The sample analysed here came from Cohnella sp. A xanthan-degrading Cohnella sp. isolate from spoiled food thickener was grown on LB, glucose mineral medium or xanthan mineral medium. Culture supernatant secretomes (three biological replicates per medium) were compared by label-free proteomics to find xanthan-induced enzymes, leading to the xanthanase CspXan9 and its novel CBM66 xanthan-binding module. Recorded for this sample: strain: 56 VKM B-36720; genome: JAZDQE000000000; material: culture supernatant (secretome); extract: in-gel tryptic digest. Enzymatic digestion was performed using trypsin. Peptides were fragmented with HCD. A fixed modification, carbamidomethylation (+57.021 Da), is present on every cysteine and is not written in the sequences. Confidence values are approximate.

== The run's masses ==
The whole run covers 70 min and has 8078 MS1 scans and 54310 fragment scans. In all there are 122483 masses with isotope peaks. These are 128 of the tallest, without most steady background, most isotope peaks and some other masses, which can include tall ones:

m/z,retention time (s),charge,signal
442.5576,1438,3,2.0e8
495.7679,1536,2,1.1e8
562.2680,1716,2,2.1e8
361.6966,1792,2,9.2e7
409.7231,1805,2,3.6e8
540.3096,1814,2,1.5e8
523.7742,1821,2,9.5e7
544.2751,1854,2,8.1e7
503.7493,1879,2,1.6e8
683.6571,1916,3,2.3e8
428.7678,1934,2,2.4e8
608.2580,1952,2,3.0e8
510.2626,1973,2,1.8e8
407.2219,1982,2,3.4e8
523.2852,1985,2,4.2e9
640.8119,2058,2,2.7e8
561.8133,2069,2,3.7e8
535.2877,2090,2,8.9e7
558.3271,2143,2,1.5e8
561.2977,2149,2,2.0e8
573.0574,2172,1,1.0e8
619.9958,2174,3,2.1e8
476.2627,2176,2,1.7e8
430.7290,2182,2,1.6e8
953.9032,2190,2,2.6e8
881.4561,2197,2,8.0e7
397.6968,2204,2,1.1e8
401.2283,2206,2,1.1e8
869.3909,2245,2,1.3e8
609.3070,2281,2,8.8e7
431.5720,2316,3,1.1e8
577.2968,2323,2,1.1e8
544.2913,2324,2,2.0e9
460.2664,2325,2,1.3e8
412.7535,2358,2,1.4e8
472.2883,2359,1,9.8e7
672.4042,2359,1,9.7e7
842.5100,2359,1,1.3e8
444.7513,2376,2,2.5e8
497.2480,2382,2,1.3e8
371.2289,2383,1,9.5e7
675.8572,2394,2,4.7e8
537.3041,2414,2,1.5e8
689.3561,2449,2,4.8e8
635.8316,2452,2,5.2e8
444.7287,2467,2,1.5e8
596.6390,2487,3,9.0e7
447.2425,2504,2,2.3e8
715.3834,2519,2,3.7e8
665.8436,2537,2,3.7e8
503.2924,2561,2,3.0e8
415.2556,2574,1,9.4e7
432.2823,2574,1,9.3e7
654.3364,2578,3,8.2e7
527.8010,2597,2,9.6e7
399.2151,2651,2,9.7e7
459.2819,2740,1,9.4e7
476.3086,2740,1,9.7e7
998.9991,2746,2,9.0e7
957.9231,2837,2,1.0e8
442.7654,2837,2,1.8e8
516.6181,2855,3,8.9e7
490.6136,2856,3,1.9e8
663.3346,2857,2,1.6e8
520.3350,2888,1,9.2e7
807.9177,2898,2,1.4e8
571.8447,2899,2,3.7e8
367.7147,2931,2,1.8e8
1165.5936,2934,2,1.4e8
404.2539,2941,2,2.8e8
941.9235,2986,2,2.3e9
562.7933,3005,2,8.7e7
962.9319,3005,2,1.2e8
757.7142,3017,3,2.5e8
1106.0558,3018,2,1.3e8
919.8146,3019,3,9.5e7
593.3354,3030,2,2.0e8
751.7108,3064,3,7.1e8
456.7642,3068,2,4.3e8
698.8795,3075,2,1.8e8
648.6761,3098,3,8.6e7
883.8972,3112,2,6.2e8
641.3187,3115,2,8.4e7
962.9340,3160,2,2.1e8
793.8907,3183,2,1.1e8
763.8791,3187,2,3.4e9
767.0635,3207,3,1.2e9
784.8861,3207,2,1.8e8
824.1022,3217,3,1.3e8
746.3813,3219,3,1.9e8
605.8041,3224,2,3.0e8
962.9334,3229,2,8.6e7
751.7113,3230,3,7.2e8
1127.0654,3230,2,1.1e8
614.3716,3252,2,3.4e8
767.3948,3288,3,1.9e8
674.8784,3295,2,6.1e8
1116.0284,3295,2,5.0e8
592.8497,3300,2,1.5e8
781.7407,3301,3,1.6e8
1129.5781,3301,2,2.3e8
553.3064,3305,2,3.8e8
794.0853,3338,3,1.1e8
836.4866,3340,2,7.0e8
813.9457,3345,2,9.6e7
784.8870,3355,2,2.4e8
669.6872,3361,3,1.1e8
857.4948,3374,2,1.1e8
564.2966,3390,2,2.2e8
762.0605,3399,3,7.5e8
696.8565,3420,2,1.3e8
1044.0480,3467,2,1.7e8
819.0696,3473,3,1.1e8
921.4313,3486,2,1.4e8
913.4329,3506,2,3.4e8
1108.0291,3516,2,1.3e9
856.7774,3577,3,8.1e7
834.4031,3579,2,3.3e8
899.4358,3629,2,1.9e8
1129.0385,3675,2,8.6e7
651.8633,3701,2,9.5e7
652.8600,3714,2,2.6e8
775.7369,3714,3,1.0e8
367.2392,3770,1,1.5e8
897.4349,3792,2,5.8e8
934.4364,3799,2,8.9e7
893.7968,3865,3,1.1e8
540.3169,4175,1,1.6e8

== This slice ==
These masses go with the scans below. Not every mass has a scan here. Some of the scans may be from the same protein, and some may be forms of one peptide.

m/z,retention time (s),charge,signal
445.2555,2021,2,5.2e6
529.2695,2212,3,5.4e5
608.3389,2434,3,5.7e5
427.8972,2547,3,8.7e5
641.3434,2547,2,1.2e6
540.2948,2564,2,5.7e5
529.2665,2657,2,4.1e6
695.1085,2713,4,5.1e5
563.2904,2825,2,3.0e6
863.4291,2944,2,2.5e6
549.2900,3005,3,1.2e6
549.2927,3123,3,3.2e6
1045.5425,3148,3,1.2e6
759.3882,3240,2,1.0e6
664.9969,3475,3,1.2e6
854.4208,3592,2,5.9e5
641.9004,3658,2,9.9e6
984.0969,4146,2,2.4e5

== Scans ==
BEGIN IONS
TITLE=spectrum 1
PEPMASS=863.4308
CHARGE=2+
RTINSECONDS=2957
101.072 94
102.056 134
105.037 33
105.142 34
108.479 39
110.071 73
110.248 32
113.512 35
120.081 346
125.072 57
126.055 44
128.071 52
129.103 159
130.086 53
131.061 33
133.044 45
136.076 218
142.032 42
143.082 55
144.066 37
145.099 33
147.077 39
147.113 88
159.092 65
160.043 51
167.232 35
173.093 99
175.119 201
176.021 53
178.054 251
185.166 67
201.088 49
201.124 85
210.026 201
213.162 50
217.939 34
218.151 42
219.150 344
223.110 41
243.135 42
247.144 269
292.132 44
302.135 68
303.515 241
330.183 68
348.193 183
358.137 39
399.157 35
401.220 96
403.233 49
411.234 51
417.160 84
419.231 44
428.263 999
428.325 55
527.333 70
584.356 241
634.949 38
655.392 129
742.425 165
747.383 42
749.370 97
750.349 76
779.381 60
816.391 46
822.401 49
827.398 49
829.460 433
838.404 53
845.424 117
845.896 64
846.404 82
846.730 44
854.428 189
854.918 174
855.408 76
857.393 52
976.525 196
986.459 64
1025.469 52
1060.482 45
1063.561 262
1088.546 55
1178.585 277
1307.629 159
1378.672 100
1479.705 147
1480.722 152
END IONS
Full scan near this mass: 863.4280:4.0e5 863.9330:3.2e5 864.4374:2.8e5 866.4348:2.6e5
Assignment: FVTAEDSFSSAGVPGVR
Reliability: 99%
What each peak is: immonium E = 102.056, immonium F = 120.081, internal TA-CO = 145.099, internal TA = 173.093, y(1) = 175.119, internal AE = 201.088, internal VT = 201.124, a(2) = 219.150, b(2) = 247.144, internal TAE = 302.135, b(3)-H2O = 330.183, b(3) = 348.193, b(4)-H2O = 401.220, y(4)-NH3 = 411.234, internal TAED = 417.160, b(4) = 419.231, y(4) = 428.263, y(5) = 527.333, y(6) = 584.356, y(7) = 655.392, y(8) = 742.425, y(9) = 829.460, prec-H2O++ = 854.428, prec-NH3++ = 854.918, y(10) = 976.525, y(11) = 1063.561, y(12) = 1178.585, y(13) = 1307.629, y(14) = 1378.672, y(15) = 1479.705

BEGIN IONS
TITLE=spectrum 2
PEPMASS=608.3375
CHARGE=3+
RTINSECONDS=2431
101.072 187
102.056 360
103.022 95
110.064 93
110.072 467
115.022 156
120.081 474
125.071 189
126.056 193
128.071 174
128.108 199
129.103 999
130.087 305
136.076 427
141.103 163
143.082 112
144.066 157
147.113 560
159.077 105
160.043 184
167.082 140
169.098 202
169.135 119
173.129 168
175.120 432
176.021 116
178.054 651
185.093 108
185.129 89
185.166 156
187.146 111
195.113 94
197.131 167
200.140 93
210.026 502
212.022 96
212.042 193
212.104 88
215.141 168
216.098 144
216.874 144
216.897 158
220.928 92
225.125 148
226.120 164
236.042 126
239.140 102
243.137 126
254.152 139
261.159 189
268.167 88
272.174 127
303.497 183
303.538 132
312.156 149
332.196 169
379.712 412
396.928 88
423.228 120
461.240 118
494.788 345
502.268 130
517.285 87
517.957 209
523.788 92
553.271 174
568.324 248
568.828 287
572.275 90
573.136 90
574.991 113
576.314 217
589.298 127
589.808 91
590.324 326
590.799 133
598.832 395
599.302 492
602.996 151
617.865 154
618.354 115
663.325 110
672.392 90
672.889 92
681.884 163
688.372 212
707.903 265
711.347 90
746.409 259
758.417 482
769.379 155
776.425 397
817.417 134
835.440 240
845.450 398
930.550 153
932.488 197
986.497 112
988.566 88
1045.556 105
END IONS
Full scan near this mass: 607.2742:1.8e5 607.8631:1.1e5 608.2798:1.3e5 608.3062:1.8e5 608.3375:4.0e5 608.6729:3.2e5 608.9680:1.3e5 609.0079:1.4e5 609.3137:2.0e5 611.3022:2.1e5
Assignment: TGLHARPAALFVQEANK
Reliability: 99%
What each peak is: immonium Q = 101.072, immonium E = 102.056, immonium H = 110.072, immonium F = 120.081, y(1)-H2O = 129.103, y(1)-NH3 = 130.087, y(1) = 147.113, b(2) = 159.077, b(3)-H2O = 254.152, y(2) = 261.159, y(3) = 332.196, y(4) = 461.240, b(10)++ = 494.788, y(14)+++ = 517.957, b(11)++ = 568.324, b(11)++ 13C = 568.828, y(5)-NH3 = 572.275, y(5) = 589.298, b(12)++ = 617.865, b(6)-H2O = 618.354, y(12)++ = 672.392, b(13)-H2O++ = 672.889, b(13)++ = 681.884, y(6) = 688.372, y(13)++ = 707.903, b(14)++ = 746.409, y(14)++ = 776.425, y(7)-H2O = 817.417, y(7) = 835.440, b(10) = 988.566

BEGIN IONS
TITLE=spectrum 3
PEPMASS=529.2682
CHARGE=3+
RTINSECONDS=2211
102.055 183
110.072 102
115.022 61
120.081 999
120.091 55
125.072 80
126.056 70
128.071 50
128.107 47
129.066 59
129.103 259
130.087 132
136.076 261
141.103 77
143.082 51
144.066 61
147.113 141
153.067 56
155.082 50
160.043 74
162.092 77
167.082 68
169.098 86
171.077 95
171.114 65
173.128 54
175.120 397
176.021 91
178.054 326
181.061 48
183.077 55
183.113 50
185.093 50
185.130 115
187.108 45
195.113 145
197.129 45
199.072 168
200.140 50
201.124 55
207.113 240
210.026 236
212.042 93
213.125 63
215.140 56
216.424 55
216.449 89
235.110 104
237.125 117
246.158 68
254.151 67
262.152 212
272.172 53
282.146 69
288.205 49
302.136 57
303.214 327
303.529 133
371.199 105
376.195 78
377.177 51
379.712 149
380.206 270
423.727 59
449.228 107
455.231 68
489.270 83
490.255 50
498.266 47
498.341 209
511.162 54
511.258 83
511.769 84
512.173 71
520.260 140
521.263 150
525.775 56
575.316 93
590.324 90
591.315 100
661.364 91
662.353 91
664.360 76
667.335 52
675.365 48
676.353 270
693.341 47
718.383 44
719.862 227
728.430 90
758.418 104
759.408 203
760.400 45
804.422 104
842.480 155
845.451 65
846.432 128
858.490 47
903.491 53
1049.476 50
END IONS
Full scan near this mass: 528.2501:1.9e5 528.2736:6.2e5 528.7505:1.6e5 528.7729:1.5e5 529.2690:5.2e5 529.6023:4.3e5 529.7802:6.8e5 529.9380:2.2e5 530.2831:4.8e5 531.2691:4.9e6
Assignment: FSSDVFVEKEDKR
Reliability: 99%
What each peak is: immonium E = 102.055, immonium F = 120.081, y(1) = 175.120, a(2) = 207.113, b(2) = 235.110, internal SDV = 302.136, y(2) = 303.214, b(9)-H2O++ = 511.258, b(9)++ = 520.260, y(9)++ = 575.316, y(11)-H2O++ = 667.335, y(11)++ = 676.353, y(12)++ = 719.862, y(6) = 804.422, y(7) = 903.491

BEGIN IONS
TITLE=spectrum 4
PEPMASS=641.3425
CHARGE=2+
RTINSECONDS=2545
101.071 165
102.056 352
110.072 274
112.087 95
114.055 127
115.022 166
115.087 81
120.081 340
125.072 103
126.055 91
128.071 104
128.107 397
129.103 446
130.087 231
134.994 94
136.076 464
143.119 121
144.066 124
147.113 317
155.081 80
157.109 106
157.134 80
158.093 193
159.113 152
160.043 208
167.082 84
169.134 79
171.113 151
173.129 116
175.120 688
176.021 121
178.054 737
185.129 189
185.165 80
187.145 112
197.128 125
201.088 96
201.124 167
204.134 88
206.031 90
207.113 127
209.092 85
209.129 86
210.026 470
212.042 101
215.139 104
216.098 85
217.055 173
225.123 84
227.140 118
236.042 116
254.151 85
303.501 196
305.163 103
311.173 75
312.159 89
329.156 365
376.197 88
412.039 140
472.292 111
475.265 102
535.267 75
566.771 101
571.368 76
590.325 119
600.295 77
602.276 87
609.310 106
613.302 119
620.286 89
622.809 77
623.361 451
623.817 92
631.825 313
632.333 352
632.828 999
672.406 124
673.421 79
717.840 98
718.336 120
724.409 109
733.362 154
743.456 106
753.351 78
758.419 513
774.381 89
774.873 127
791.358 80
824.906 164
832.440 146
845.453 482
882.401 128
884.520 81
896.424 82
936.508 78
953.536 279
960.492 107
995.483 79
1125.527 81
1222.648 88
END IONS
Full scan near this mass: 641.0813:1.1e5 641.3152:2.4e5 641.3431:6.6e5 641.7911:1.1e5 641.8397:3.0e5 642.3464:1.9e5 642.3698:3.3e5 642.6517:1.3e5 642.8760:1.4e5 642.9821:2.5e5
Assignment: RGDYQIVQFR
Reliability: 98%
What each peak is: immonium Q = 101.071, immonium R-NH3 = 112.087, immonium F = 120.081, immonium Y = 136.076, y(1)-H2O = 157.109, y(1)-NH3 = 158.093, y(1) = 175.120, y(2)-NH3 = 305.163, b(3) = 329.156, b(5)-H2O = 602.276, b(5) = 620.286, prec-H2O++ = 632.333, prec-NH3++ = 632.828, b(6) = 733.362, b(7) = 832.440, y(7)-NH3 = 936.508, y(7) = 953.536, b(8) = 960.492

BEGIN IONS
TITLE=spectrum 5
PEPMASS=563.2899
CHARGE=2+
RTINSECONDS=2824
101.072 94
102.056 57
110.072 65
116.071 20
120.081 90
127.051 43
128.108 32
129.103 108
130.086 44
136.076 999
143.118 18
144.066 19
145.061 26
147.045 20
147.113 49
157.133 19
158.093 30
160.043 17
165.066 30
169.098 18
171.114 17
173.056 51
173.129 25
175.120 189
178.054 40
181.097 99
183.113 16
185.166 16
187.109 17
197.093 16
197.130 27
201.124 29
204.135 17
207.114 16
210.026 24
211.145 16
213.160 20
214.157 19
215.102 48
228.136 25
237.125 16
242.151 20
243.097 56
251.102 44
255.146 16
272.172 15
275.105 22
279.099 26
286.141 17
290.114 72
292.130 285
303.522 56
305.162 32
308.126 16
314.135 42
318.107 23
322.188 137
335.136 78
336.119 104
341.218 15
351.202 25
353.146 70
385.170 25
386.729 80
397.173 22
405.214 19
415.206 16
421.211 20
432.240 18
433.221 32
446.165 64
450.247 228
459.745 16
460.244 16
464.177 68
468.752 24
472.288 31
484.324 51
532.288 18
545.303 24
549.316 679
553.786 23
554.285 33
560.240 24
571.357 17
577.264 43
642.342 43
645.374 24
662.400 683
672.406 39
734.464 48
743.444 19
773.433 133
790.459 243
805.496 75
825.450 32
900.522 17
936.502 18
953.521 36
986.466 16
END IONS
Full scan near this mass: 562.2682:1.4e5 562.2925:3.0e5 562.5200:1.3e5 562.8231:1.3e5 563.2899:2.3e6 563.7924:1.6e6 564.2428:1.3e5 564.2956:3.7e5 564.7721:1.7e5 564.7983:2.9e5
Compared with scan 4, the neutral mass is about 156.11 Da lighter. Shared peaks include that scan's y(1) and y(7). Shifted by that mass: that scan's b(3) to 173.056 (b(2) here), b(5) to 464.177 (b(4) here), b(6) to 577.264 (b(5) here).
Assignment: GDYQIVQFR
Reliability: 99%
What each peak is: immonium Q = 101.072, immonium F = 120.081, immonium Y = 136.076, a(2) = 145.061, y(1)-NH3 = 158.093, b(2) = 173.056, y(1) = 175.120, internal IV-CO = 185.166, internal IV = 213.160, internal QI-CO = 214.157, internal VQ = 228.136, internal QI = 242.151, internal DY-CO = 251.102, internal DY = 279.099, internal YQ = 292.130, y(2)-NH3 = 305.162, a(3) = 308.126, b(3)-H2O = 318.107, y(2) = 322.188, b(3) = 336.119, internal QIV = 341.218, internal YQI = 405.214, y(3)-NH3 = 433.221, b(4)-H2O = 446.165, y(3) = 450.247, b(4) = 464.177, y(7)-NH3++ = 468.752, y(4)-NH3 = 532.288, y(4) = 549.316, prec-H2O++ = 554.285, b(5)-NH3 = 560.240, b(5) = 577.264, y(5)-NH3 = 645.374, y(5) = 662.400, y(6)-NH3 = 773.433, y(6) = 790.459, y(7)-NH3 = 936.502, y(7) = 953.521

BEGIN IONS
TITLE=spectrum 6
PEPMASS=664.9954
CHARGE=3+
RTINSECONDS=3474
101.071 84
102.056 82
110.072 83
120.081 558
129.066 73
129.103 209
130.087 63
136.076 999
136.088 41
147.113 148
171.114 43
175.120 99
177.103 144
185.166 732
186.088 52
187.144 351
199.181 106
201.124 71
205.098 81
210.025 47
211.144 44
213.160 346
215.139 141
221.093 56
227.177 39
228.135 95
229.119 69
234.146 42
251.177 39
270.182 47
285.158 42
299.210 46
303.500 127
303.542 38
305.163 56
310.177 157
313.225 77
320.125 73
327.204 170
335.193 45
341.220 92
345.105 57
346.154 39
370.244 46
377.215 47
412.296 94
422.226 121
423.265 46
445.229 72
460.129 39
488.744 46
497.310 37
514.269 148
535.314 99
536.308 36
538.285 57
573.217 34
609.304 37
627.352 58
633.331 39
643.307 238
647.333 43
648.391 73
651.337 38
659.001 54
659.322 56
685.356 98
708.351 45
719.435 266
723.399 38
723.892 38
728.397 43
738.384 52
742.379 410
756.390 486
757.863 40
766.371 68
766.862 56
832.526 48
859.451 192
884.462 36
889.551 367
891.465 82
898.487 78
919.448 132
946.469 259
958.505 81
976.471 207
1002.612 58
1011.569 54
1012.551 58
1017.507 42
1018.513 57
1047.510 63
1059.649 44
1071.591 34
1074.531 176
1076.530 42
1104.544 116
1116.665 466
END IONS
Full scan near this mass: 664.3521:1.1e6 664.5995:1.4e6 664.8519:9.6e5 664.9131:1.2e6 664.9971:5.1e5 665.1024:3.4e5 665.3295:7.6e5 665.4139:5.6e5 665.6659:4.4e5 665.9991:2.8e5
Assignment: ERLDELYGAGFGFDIYK
Reliability: 99%
What each peak is: internal GA-CO = 101.071, a(1) = 102.056, immonium F = 120.081, internal GA = 129.066, y(1)-H2O = 129.103, y(1)-NH3 = 130.087, immonium Y = 136.076, y(1) = 147.113, internal GF-CO = 177.103, internal GAG = 186.088, internal LD-CO = 201.124, internal GF = 205.098, internal YG = 221.093, internal LD = 229.119, y(2) = 310.177, internal GFD = 320.125, y(3) = 423.265, y(7)++ = 445.229, b(8)++ = 488.744, b(4) = 514.269, y(4) = 538.285, b(5) = 643.307, prec-H2O+++ = 659.001, prec-NH3+++ = 659.322, y(5) = 685.356, a(6) = 728.397, b(6)-H2O = 738.384, y(6) = 742.379, b(6) = 756.390, a(7) = 891.465, b(7) = 919.448, y(8) = 946.469, b(8) = 976.471, y(9) = 1017.507, b(9) = 1047.510, y(10) = 1074.531, b(10) = 1104.544
Likely co-fragmented peptide: VLGGLGIAIISTSK (2+), giving b(2) = 213.160, y(2) = 234.146, b(3) = 270.182, b(4) = 327.204, y(3) = 335.193, y(4) = 422.226, b(6) = 497.310, y(5) = 535.314, y(6) = 648.391, y(7) = 719.435, y(11) = 1059.649, y(12) = 1116.665

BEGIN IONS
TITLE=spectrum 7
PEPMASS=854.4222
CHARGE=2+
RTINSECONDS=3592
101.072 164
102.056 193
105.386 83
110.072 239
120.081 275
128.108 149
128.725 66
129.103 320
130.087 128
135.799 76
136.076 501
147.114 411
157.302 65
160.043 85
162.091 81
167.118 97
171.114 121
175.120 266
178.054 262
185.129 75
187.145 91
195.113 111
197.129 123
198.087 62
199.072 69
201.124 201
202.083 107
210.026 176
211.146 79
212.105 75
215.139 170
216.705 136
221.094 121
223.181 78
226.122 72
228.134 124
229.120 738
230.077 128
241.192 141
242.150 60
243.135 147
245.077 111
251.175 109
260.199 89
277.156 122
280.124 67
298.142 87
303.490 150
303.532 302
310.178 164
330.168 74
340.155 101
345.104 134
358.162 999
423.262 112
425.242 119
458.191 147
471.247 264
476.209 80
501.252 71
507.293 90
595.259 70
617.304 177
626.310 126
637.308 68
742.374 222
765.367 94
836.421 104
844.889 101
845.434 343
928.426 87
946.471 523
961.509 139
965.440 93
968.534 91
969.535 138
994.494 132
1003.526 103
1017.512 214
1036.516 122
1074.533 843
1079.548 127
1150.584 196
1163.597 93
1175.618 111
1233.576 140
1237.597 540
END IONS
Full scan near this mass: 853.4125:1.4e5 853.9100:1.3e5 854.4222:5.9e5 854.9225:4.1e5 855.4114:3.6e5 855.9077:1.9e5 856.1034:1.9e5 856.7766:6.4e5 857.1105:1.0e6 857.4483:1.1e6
Relative to scan 6, this peptide measures about 285.13 Da lighter. The peaks in common include scan 6's y(1), y(2), y(3), y(6), y(8), y(9) and y(10). Moved by the same mass: scan 6's b(6) to 471.247 (b(4) here).
Assignment: LDELYGAGFGFDIYK
Reliability: 99%
What each peak is: immonium E = 102.056, immonium F = 120.081, y(1)-H2O = 129.103, y(1)-NH3 = 130.087, immonium Y = 136.076, y(1) = 147.114, a(2) = 201.124, internal EL-CO = 215.139, internal YG = 221.094, b(2) = 229.120, internal EL = 243.135, internal DE = 245.077, internal LY = 277.156, y(2) = 310.178, a(3) = 330.168, b(3)-H2O = 340.155, b(3) = 358.162, y(3) = 423.262, b(4) = 471.247, y(6) = 742.374, y(8) = 946.471, y(9) = 1017.512, y(10) = 1074.533, y(11) = 1237.597

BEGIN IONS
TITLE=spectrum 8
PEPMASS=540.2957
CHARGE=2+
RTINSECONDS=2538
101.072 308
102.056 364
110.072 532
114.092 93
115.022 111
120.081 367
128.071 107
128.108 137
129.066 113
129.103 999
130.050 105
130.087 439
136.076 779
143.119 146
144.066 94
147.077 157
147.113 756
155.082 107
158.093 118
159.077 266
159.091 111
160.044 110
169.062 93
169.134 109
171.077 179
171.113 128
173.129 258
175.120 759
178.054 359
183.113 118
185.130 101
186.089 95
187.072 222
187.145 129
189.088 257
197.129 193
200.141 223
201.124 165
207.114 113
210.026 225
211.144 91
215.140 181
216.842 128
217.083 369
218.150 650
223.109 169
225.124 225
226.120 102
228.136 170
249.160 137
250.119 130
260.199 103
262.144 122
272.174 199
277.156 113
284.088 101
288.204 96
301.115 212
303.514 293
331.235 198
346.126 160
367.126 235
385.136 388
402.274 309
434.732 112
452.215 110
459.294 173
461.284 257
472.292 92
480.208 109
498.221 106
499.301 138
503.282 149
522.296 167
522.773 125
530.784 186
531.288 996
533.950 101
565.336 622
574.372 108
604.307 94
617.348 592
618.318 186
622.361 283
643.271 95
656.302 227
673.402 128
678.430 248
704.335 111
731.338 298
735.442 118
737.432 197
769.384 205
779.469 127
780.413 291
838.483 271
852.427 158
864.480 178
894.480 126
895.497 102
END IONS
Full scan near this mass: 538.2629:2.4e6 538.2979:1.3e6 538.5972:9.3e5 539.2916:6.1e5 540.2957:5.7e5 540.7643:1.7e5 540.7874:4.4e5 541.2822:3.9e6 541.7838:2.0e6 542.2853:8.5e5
Assignment: QGDTLYAIAK
Reliability: 99%
What each peak is: a(1) = 101.072, y(1)-H2O = 129.103, y(1)-NH3 = 130.087, immonium Y = 136.076, y(1) = 147.113, a(2) = 158.093, b(2)-NH3 = 169.062, b(2) = 186.089, y(2)-H2O = 200.141, y(2)-NH3 = 201.124, y(2) = 218.150, b(3)-NH3 = 284.088, b(3) = 301.115, y(3) = 331.235, b(4)-NH3 = 385.136, y(4) = 402.274, b(5)-NH3 = 498.221, prec-H2O++ = 531.288, y(5) = 565.336, b(7)-H2O = 731.338, y(7) = 779.469

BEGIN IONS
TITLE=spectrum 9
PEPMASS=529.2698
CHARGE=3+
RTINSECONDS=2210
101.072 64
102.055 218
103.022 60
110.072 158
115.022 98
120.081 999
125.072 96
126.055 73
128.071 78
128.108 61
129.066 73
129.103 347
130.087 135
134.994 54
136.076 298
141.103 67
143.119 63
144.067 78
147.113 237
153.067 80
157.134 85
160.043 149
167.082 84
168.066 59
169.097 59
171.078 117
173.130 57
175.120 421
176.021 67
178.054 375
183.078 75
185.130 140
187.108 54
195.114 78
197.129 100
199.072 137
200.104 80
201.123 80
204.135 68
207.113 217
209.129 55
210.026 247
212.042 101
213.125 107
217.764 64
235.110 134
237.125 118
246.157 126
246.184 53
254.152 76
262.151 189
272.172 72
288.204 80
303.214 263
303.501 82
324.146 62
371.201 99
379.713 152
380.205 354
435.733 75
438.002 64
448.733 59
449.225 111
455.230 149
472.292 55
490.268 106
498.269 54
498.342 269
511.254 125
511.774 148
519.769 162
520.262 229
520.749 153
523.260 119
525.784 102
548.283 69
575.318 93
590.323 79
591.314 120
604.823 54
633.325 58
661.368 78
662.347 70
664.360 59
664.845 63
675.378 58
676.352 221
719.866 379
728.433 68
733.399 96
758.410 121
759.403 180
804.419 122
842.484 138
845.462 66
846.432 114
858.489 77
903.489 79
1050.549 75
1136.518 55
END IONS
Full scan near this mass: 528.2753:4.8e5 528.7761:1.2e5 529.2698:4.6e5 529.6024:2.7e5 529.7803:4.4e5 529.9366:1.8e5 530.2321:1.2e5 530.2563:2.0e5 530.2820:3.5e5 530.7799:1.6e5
Same precursor as scan 3 and at about the same time. Recurring here: scan 3's b(9)++, y(1), y(2), y(6), y(7), y(9)++, y(11)++ and y(12)++.
Assignment: FSSDVFVEKEDKR
Reliability: 99%
What each peak is: immonium E = 102.055, immonium F = 120.081, y(1) = 175.120, a(2) = 207.113, b(2) = 235.110, y(2) = 303.214, b(9)-H2O++ = 511.254, b(9)++ = 520.262, prec-H2O+++ = 523.260, y(8)++ = 525.784, y(9)++ = 575.318, y(5) = 675.378, y(11)++ = 676.352, y(12)++ = 719.866, y(6) = 804.419, y(7) = 903.489, y(8) = 1050.549

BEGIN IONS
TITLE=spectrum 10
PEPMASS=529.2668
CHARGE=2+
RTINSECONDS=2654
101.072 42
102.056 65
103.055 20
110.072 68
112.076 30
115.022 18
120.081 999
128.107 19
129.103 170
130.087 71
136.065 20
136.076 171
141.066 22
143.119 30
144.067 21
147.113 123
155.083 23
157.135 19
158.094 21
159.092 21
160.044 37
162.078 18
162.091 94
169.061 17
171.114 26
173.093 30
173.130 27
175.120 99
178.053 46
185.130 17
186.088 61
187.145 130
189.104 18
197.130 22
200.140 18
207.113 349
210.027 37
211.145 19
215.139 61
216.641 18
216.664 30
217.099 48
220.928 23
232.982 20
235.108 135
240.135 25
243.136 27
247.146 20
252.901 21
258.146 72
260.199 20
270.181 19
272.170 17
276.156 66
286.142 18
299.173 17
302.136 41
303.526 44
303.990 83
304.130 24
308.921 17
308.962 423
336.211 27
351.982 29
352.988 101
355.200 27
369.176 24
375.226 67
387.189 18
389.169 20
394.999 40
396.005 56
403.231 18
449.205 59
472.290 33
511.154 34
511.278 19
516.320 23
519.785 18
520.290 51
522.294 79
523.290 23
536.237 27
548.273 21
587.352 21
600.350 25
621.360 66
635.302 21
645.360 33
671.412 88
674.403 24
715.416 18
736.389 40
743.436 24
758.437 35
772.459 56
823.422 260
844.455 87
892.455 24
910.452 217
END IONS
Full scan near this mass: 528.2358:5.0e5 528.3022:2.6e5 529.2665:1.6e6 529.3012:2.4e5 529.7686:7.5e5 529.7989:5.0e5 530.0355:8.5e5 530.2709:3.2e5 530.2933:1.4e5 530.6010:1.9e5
Against scan 3, this peptide measures about 528.26 Da lighter. The peaks in common include that scan's b(2). Shifted by that mass: that scan's y(6) to 276.156 (y(2) here), y(7) to 375.226 (y(3) here).
Assignment: FSSDVFVEK
Reliability: 99%
What each peak is: immonium E = 102.056, immonium F = 120.081, y(1)-H2O = 129.103, y(1)-NH3 = 130.087, y(1) = 147.113, a(2) = 207.113, b(2)-H2O = 217.099, b(2) = 235.108, internal VF = 247.146, y(2)-H2O = 258.146, y(2) = 276.156, internal SDV = 302.136, b(3)-H2O = 304.130, y(3) = 375.226, internal SSDV = 389.169, internal SDVF = 449.205, y(4) = 522.294, b(5) = 536.237, y(5) = 621.360, y(6) = 736.389, y(7) = 823.422, y(8) = 910.452
Likely co-fragmented peptide: TIEQAIIDR (2+), giving y(1) = 175.120, b(2) = 215.139, y(3) = 403.231, y(5) = 587.352, y(6) = 715.416, y(7) = 844.455

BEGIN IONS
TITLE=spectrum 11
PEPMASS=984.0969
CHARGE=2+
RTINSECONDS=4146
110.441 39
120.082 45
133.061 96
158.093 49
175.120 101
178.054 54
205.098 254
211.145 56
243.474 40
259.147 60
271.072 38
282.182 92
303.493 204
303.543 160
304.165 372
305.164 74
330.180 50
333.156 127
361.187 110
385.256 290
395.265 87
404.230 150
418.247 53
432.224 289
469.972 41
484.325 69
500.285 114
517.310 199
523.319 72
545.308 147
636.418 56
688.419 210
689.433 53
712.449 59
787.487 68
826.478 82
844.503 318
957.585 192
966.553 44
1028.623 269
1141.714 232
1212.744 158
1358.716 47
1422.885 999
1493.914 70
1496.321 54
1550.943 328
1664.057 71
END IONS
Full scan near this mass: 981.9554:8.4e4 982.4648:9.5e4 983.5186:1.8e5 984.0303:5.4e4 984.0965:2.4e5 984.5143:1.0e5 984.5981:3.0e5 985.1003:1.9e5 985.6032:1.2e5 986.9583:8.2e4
Assignment: GFVIGAPLALALGVGFVPIR
Reliability: 99%
What each peak is: immonium F = 120.082, y(1)-NH3 = 158.093, y(1) = 175.120, b(2) = 205.098, internal PL = 211.145, internal APL = 282.182, b(3) = 304.165, internal GVGF = 361.187, y(3) = 385.256, internal PLAL = 395.265, y(4) = 484.325, a(6) = 517.310, b(6) = 545.308, y(6) = 688.419, y(7) = 787.487, b(9) = 826.478, y(8) = 844.503, y(9) = 957.585, y(10) = 1028.623, y(11) = 1141.714, y(12) = 1212.744, y(14) = 1422.885, y(15) = 1493.914, y(16) = 1550.943

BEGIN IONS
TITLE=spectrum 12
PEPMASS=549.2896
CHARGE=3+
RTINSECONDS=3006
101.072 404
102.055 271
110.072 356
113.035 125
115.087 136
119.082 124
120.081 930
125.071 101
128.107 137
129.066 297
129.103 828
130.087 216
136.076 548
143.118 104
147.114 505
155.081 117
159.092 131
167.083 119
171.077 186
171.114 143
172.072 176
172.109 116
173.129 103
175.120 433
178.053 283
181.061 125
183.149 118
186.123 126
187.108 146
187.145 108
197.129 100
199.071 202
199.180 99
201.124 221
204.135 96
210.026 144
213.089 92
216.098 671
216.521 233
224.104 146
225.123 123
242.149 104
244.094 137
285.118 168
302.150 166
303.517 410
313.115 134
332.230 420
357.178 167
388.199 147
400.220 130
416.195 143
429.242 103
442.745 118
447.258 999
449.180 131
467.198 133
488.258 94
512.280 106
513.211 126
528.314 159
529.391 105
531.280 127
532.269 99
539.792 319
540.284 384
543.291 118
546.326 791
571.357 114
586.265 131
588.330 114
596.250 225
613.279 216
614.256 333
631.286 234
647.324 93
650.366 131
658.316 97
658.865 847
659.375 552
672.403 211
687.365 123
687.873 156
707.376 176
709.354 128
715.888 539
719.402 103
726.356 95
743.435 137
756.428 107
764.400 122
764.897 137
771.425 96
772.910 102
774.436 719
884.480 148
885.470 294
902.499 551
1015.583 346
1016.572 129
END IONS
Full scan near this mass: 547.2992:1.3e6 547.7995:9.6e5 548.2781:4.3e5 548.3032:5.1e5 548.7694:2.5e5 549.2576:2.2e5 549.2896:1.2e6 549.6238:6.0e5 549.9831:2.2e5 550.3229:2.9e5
Assignment: TNGGPGFLQDVLDGKK
Reliability: 98%
What each peak is: immonium Q = 101.072, immonium F = 120.081, y(1)-H2O = 129.103, y(1)-NH3 = 130.087, y(1) = 147.114, internal GP = 155.081, internal NG = 172.072, internal GK = 186.123, b(2)-NH3 = 199.071, b(2) = 216.098, internal LQ = 242.149, internal QD = 244.094, internal PGF = 302.150, b(4)-NH3 = 313.115, y(3) = 332.230, internal LQD = 357.178, y(4)-H2O = 429.242, y(8)-H2O++ = 442.745, y(4) = 447.258, prec-H2O+++ = 543.291, b(7)-H2O = 613.279, b(7)-NH3 = 614.256, b(7) = 631.286, y(12)++ = 658.865, y(14)-NH3++ = 707.376, y(14)++ = 715.888, b(8)-H2O = 726.356, y(7)-H2O = 756.428, y(15)-NH3++ = 764.400, y(15)-NH3++ 13C = 764.897, y(15)++ = 772.910, y(7) = 774.436, y(8)-H2O = 884.480, y(8)-NH3 = 885.470, y(8) = 902.499, y(9) = 1015.583

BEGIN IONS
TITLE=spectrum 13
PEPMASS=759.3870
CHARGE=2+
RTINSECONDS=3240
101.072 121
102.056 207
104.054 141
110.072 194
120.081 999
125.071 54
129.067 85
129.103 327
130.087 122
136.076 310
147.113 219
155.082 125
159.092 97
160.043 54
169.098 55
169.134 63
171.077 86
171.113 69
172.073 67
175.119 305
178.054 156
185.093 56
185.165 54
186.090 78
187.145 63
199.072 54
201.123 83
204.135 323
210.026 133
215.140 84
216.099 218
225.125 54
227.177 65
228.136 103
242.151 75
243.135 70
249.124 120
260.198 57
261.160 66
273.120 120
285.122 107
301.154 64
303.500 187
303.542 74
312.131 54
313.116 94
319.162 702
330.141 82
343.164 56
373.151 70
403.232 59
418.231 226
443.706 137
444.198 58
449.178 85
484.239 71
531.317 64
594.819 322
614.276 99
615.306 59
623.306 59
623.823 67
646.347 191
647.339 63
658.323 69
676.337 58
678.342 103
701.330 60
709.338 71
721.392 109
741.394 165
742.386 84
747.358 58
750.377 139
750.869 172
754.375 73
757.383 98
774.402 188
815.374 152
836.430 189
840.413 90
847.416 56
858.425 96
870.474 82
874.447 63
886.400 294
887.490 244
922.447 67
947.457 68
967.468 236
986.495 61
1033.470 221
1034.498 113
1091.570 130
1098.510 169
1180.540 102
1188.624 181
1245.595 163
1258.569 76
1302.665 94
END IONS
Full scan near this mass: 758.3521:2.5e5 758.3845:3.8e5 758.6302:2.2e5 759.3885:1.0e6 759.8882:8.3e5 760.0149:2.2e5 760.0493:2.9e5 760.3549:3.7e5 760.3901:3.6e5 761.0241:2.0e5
Relative to scan 12, the neutral mass is about 128.09 Da lighter. The peaks in common include that scan's b(2) and y(1). Moved by the same mass, divided by the ion's charge: that scan's y(4) to 319.162 (y(3) here), y(7) to 646.347 (y(6) here), y(8) to 774.402 (y(7) here), y(9) to 887.490 (y(8) here), y(12)++ to 594.819 (y(11)++ here).
Assignment: TNGGPGFLQDVLDGK
Reliability: 98%
What each peak is: immonium Q = 101.072, immonium F = 120.081, y(1)-H2O = 129.103, y(1)-NH3 = 130.087, y(1) = 147.113, b(2)-NH3 = 199.072, y(2) = 204.135, b(2) = 216.099, b(3) = 273.120, y(3)-H2O = 301.154, b(4)-H2O = 312.131, b(4)-NH3 = 313.116, y(3) = 319.162, b(4) = 330.141, internal QDV = 343.164, y(5) = 531.317, y(11)++ = 594.819, y(6) = 646.347, internal PGFLQD = 658.323, prec-H2O++ = 750.377, prec-NH3++ = 750.869, y(7)-NH3 = 757.383, y(7) = 774.402, y(8)-NH3 = 870.474, y(8) = 887.490, y(10) = 1091.570, y(11) = 1188.624, y(13) = 1302.665

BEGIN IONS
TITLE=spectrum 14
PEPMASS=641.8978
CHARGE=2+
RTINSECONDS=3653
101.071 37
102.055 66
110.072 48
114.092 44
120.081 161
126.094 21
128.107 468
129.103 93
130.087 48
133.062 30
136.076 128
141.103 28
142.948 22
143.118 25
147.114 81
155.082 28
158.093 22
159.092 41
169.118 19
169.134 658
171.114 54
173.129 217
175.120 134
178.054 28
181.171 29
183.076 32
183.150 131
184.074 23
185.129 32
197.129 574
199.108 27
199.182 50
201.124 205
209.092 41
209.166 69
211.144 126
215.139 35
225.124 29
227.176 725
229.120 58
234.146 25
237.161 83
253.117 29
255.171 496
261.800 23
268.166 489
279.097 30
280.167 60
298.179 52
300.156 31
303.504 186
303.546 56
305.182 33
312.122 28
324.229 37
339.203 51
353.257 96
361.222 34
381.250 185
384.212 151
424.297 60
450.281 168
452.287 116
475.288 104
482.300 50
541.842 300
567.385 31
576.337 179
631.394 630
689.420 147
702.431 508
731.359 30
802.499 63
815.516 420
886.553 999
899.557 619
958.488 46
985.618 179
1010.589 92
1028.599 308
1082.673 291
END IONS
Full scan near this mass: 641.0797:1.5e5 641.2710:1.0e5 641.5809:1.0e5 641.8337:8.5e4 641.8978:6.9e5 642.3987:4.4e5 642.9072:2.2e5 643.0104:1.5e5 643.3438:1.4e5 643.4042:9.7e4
Assignment: VTPVALAPFVLR
Reliability: 99%
What each peak is: immonium F = 120.081, y(1)-NH3 = 158.093, a(2) = 173.129, y(1) = 175.120, b(2) = 201.124, internal PVA = 268.166, b(3)-H2O = 280.167, b(3) = 298.179, internal PVAL = 381.250, internal PVALA = 452.287, y(10)++ = 541.842, y(5) = 631.394, y(6) = 702.431, y(7) = 815.516, y(8) = 886.553, y(9) = 985.618, y(10) = 1082.673

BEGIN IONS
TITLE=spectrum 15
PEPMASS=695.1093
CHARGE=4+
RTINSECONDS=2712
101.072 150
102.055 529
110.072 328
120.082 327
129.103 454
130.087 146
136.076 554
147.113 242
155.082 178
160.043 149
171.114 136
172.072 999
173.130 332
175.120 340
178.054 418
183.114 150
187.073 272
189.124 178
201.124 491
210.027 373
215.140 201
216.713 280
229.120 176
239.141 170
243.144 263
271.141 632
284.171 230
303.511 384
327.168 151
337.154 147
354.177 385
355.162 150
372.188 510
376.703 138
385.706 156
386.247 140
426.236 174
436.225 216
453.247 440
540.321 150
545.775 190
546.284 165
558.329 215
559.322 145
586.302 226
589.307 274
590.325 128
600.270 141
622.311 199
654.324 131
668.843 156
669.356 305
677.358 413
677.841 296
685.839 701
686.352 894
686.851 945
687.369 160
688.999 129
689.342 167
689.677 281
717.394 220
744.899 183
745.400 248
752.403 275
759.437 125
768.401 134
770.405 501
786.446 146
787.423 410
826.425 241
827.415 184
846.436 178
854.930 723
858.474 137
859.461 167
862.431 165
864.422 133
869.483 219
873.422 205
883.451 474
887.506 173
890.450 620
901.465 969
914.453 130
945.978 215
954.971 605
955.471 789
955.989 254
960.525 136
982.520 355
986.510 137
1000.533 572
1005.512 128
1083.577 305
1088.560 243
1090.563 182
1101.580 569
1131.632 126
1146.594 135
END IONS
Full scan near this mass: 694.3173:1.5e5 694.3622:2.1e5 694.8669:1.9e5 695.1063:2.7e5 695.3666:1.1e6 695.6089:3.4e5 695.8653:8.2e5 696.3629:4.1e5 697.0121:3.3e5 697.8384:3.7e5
Assignment: SGKLPGETVEAGYDLEYGKDTLAVHK
Reliability: 99%
What each peak is: immonium E = 102.055, immonium H = 110.072, y(1)-H2O = 129.103, y(1)-NH3 = 130.087, immonium Y = 136.076, y(1) = 147.113, y(2) = 284.171, b(8)-H2O++ = 376.703, b(8)++ = 385.706, b(4) = 386.247, b(9)-H2O++ = 426.236, b(6) = 540.321, y(11)-NH3++ = 622.311, b(7) = 669.356, y(12)++ = 687.369, y(13)++ = 744.899, y(13)++ 13C = 745.400, b(8)-H2O = 752.403, b(8) = 770.405, y(14)++ = 826.425, y(15)++ = 854.930, b(9) = 869.483, y(16)++ = 890.450, y(17)-H2O++ = 945.978, y(17)++ = 954.971, y(17)++ 13C = 955.471, y(10) = 1131.632

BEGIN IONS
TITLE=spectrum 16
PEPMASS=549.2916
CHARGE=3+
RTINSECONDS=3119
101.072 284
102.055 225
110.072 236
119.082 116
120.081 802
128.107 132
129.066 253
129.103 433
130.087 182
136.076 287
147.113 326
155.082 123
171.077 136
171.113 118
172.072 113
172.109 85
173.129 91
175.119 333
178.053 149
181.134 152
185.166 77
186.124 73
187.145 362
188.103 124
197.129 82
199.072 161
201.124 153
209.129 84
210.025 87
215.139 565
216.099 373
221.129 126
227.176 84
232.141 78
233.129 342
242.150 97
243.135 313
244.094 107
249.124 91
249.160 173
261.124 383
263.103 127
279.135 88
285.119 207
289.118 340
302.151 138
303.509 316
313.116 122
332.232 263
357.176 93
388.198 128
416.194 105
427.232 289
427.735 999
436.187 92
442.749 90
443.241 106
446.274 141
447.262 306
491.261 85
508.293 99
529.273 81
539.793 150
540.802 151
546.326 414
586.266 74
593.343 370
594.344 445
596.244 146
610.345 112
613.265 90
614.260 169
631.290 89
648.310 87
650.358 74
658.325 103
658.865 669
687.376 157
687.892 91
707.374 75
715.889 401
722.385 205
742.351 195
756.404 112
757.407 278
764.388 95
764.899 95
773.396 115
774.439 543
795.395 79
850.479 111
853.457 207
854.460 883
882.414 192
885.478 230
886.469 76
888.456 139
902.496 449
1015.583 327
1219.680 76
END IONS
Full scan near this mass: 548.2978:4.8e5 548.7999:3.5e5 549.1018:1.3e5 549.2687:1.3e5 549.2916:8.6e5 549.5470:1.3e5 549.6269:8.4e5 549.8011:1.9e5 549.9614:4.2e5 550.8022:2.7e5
The same precursor as scan 12, but 2 min later. Shared peaks include that scan's y(1), y(3), y(4), y(7), y(8), y(9), y(12)++ and y(14)++.
Assignment: TNGGPGFLQDVLDGKK
Reliability: 98%
What each peak is: immonium Q = 101.072, immonium F = 120.081, y(1)-H2O = 129.103, y(1)-NH3 = 130.087, y(1) = 147.113, a(2) = 188.103, b(2)-NH3 = 199.072, b(2) = 216.099, internal PGF = 302.151, b(4)-NH3 = 313.116, y(3) = 332.232, internal LQD = 357.176, y(8)-H2O++ = 442.749, y(8)-NH3++ = 443.241, y(4) = 447.262, y(9)++ = 508.293, y(11)++ = 610.345, b(7)-H2O = 613.265, b(7)-NH3 = 614.260, b(7) = 631.290, y(12)-NH3++ = 650.358, internal PGFLQD = 658.325, y(12)++ = 658.865, y(13)++ = 687.376, y(14)-NH3++ = 707.374, y(14)++ = 715.889, y(7)-NH3 = 757.407, y(15)-NH3++ = 764.388, y(7) = 774.439, y(8)-NH3 = 885.478, y(8) = 902.496, y(9) = 1015.583, y(11) = 1219.680

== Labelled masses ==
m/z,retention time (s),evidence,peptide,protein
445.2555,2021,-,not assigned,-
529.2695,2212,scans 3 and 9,FSSDVFVEKEDKR,Phosphocarrier protein HPr (A0ABT6TPN5)
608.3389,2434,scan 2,TGLHARPAALFVQEANK,Phosphocarrier protein HPr (A0ABT6TPN5)
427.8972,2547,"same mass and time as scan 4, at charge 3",RGDYQIVQFR,Pitrilysin family protein (A0ABT6TH45)
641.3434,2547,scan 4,RGDYQIVQFR,Pitrilysin family protein (A0ABT6TH45)
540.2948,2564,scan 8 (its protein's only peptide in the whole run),QGDTLYAIAK,LysM peptidoglycan-binding domain-containing protein (A0ABT6TRE3) (rests on one peptide)
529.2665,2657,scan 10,FSSDVFVEK,Phosphocarrier protein HPr (A0ABT6TPN5)
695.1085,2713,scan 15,SGKLPGETVEAGYDLEYGKDTLAVHK,apt
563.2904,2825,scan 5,GDYQIVQFR,Pitrilysin family protein (A0ABT6TH45)
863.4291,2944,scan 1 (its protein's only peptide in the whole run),FVTAEDSFSSAGVPGVR,M1 family metallopeptidase (A0ABT6TPT9) (rests on one peptide)
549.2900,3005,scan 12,TNGGPGFLQDVLDGKK,Raffinose/stachyose/melibiose transport system substrate-binding protein (A0A3D9HYU5)
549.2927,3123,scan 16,TNGGPGFLQDVLDGKK,Raffinose/stachyose/melibiose transport system substrate-binding protein (A0A3D9HYU5)
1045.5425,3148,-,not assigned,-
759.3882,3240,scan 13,TNGGPGFLQDVLDGK,Raffinose/stachyose/melibiose transport system substrate-binding protein (A0A3D9HYU5)
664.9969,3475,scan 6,ERLDELYGAGFGFDIYK,Pitrilysin family protein (A0ABT6TH45)
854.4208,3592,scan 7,LDELYGAGFGFDIYK,Pitrilysin family protein (A0ABT6TH45)
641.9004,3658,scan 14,VTPVALAPFVLR,Pitrilysin family protein (A0ABT6TH45)
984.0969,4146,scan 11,GFVIGAPLALALGVGFVPIR,apt

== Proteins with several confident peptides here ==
- Scans 2, 3, 9 and 10: 3 peptides of Phosphocarrier protein HPr (KB449_27940, A0ABT6TPN5, Cohnella hashimotonis). These scans cover residues 12-41 of its 89 residues.
- Scans 4, 5, 6, 7 and 14: 5 peptides of Pitrilysin family protein (KB449_14315, A0ABT6TH45, Cohnella hashimotonis). These scans cover residues 29-40 and 54-80 of its 419 residues.
- Scans 11 and 15: 2 peptides of Adenine phosphoribosyltransferase (apt, A0ABT6TDK1, Cohnella hashimotonis). These scans cover residues 59-78 and 80-105 of its 170 residues.
- Scans 12, 13 and 16: 2 peptides of Raffinose/stachyose/melibiose transport system substrate-binding protein (DFP98_14736, A0A3D9HYU5, Cohnella phaseoli). These scans cover residues 237-252 of its 457 residues.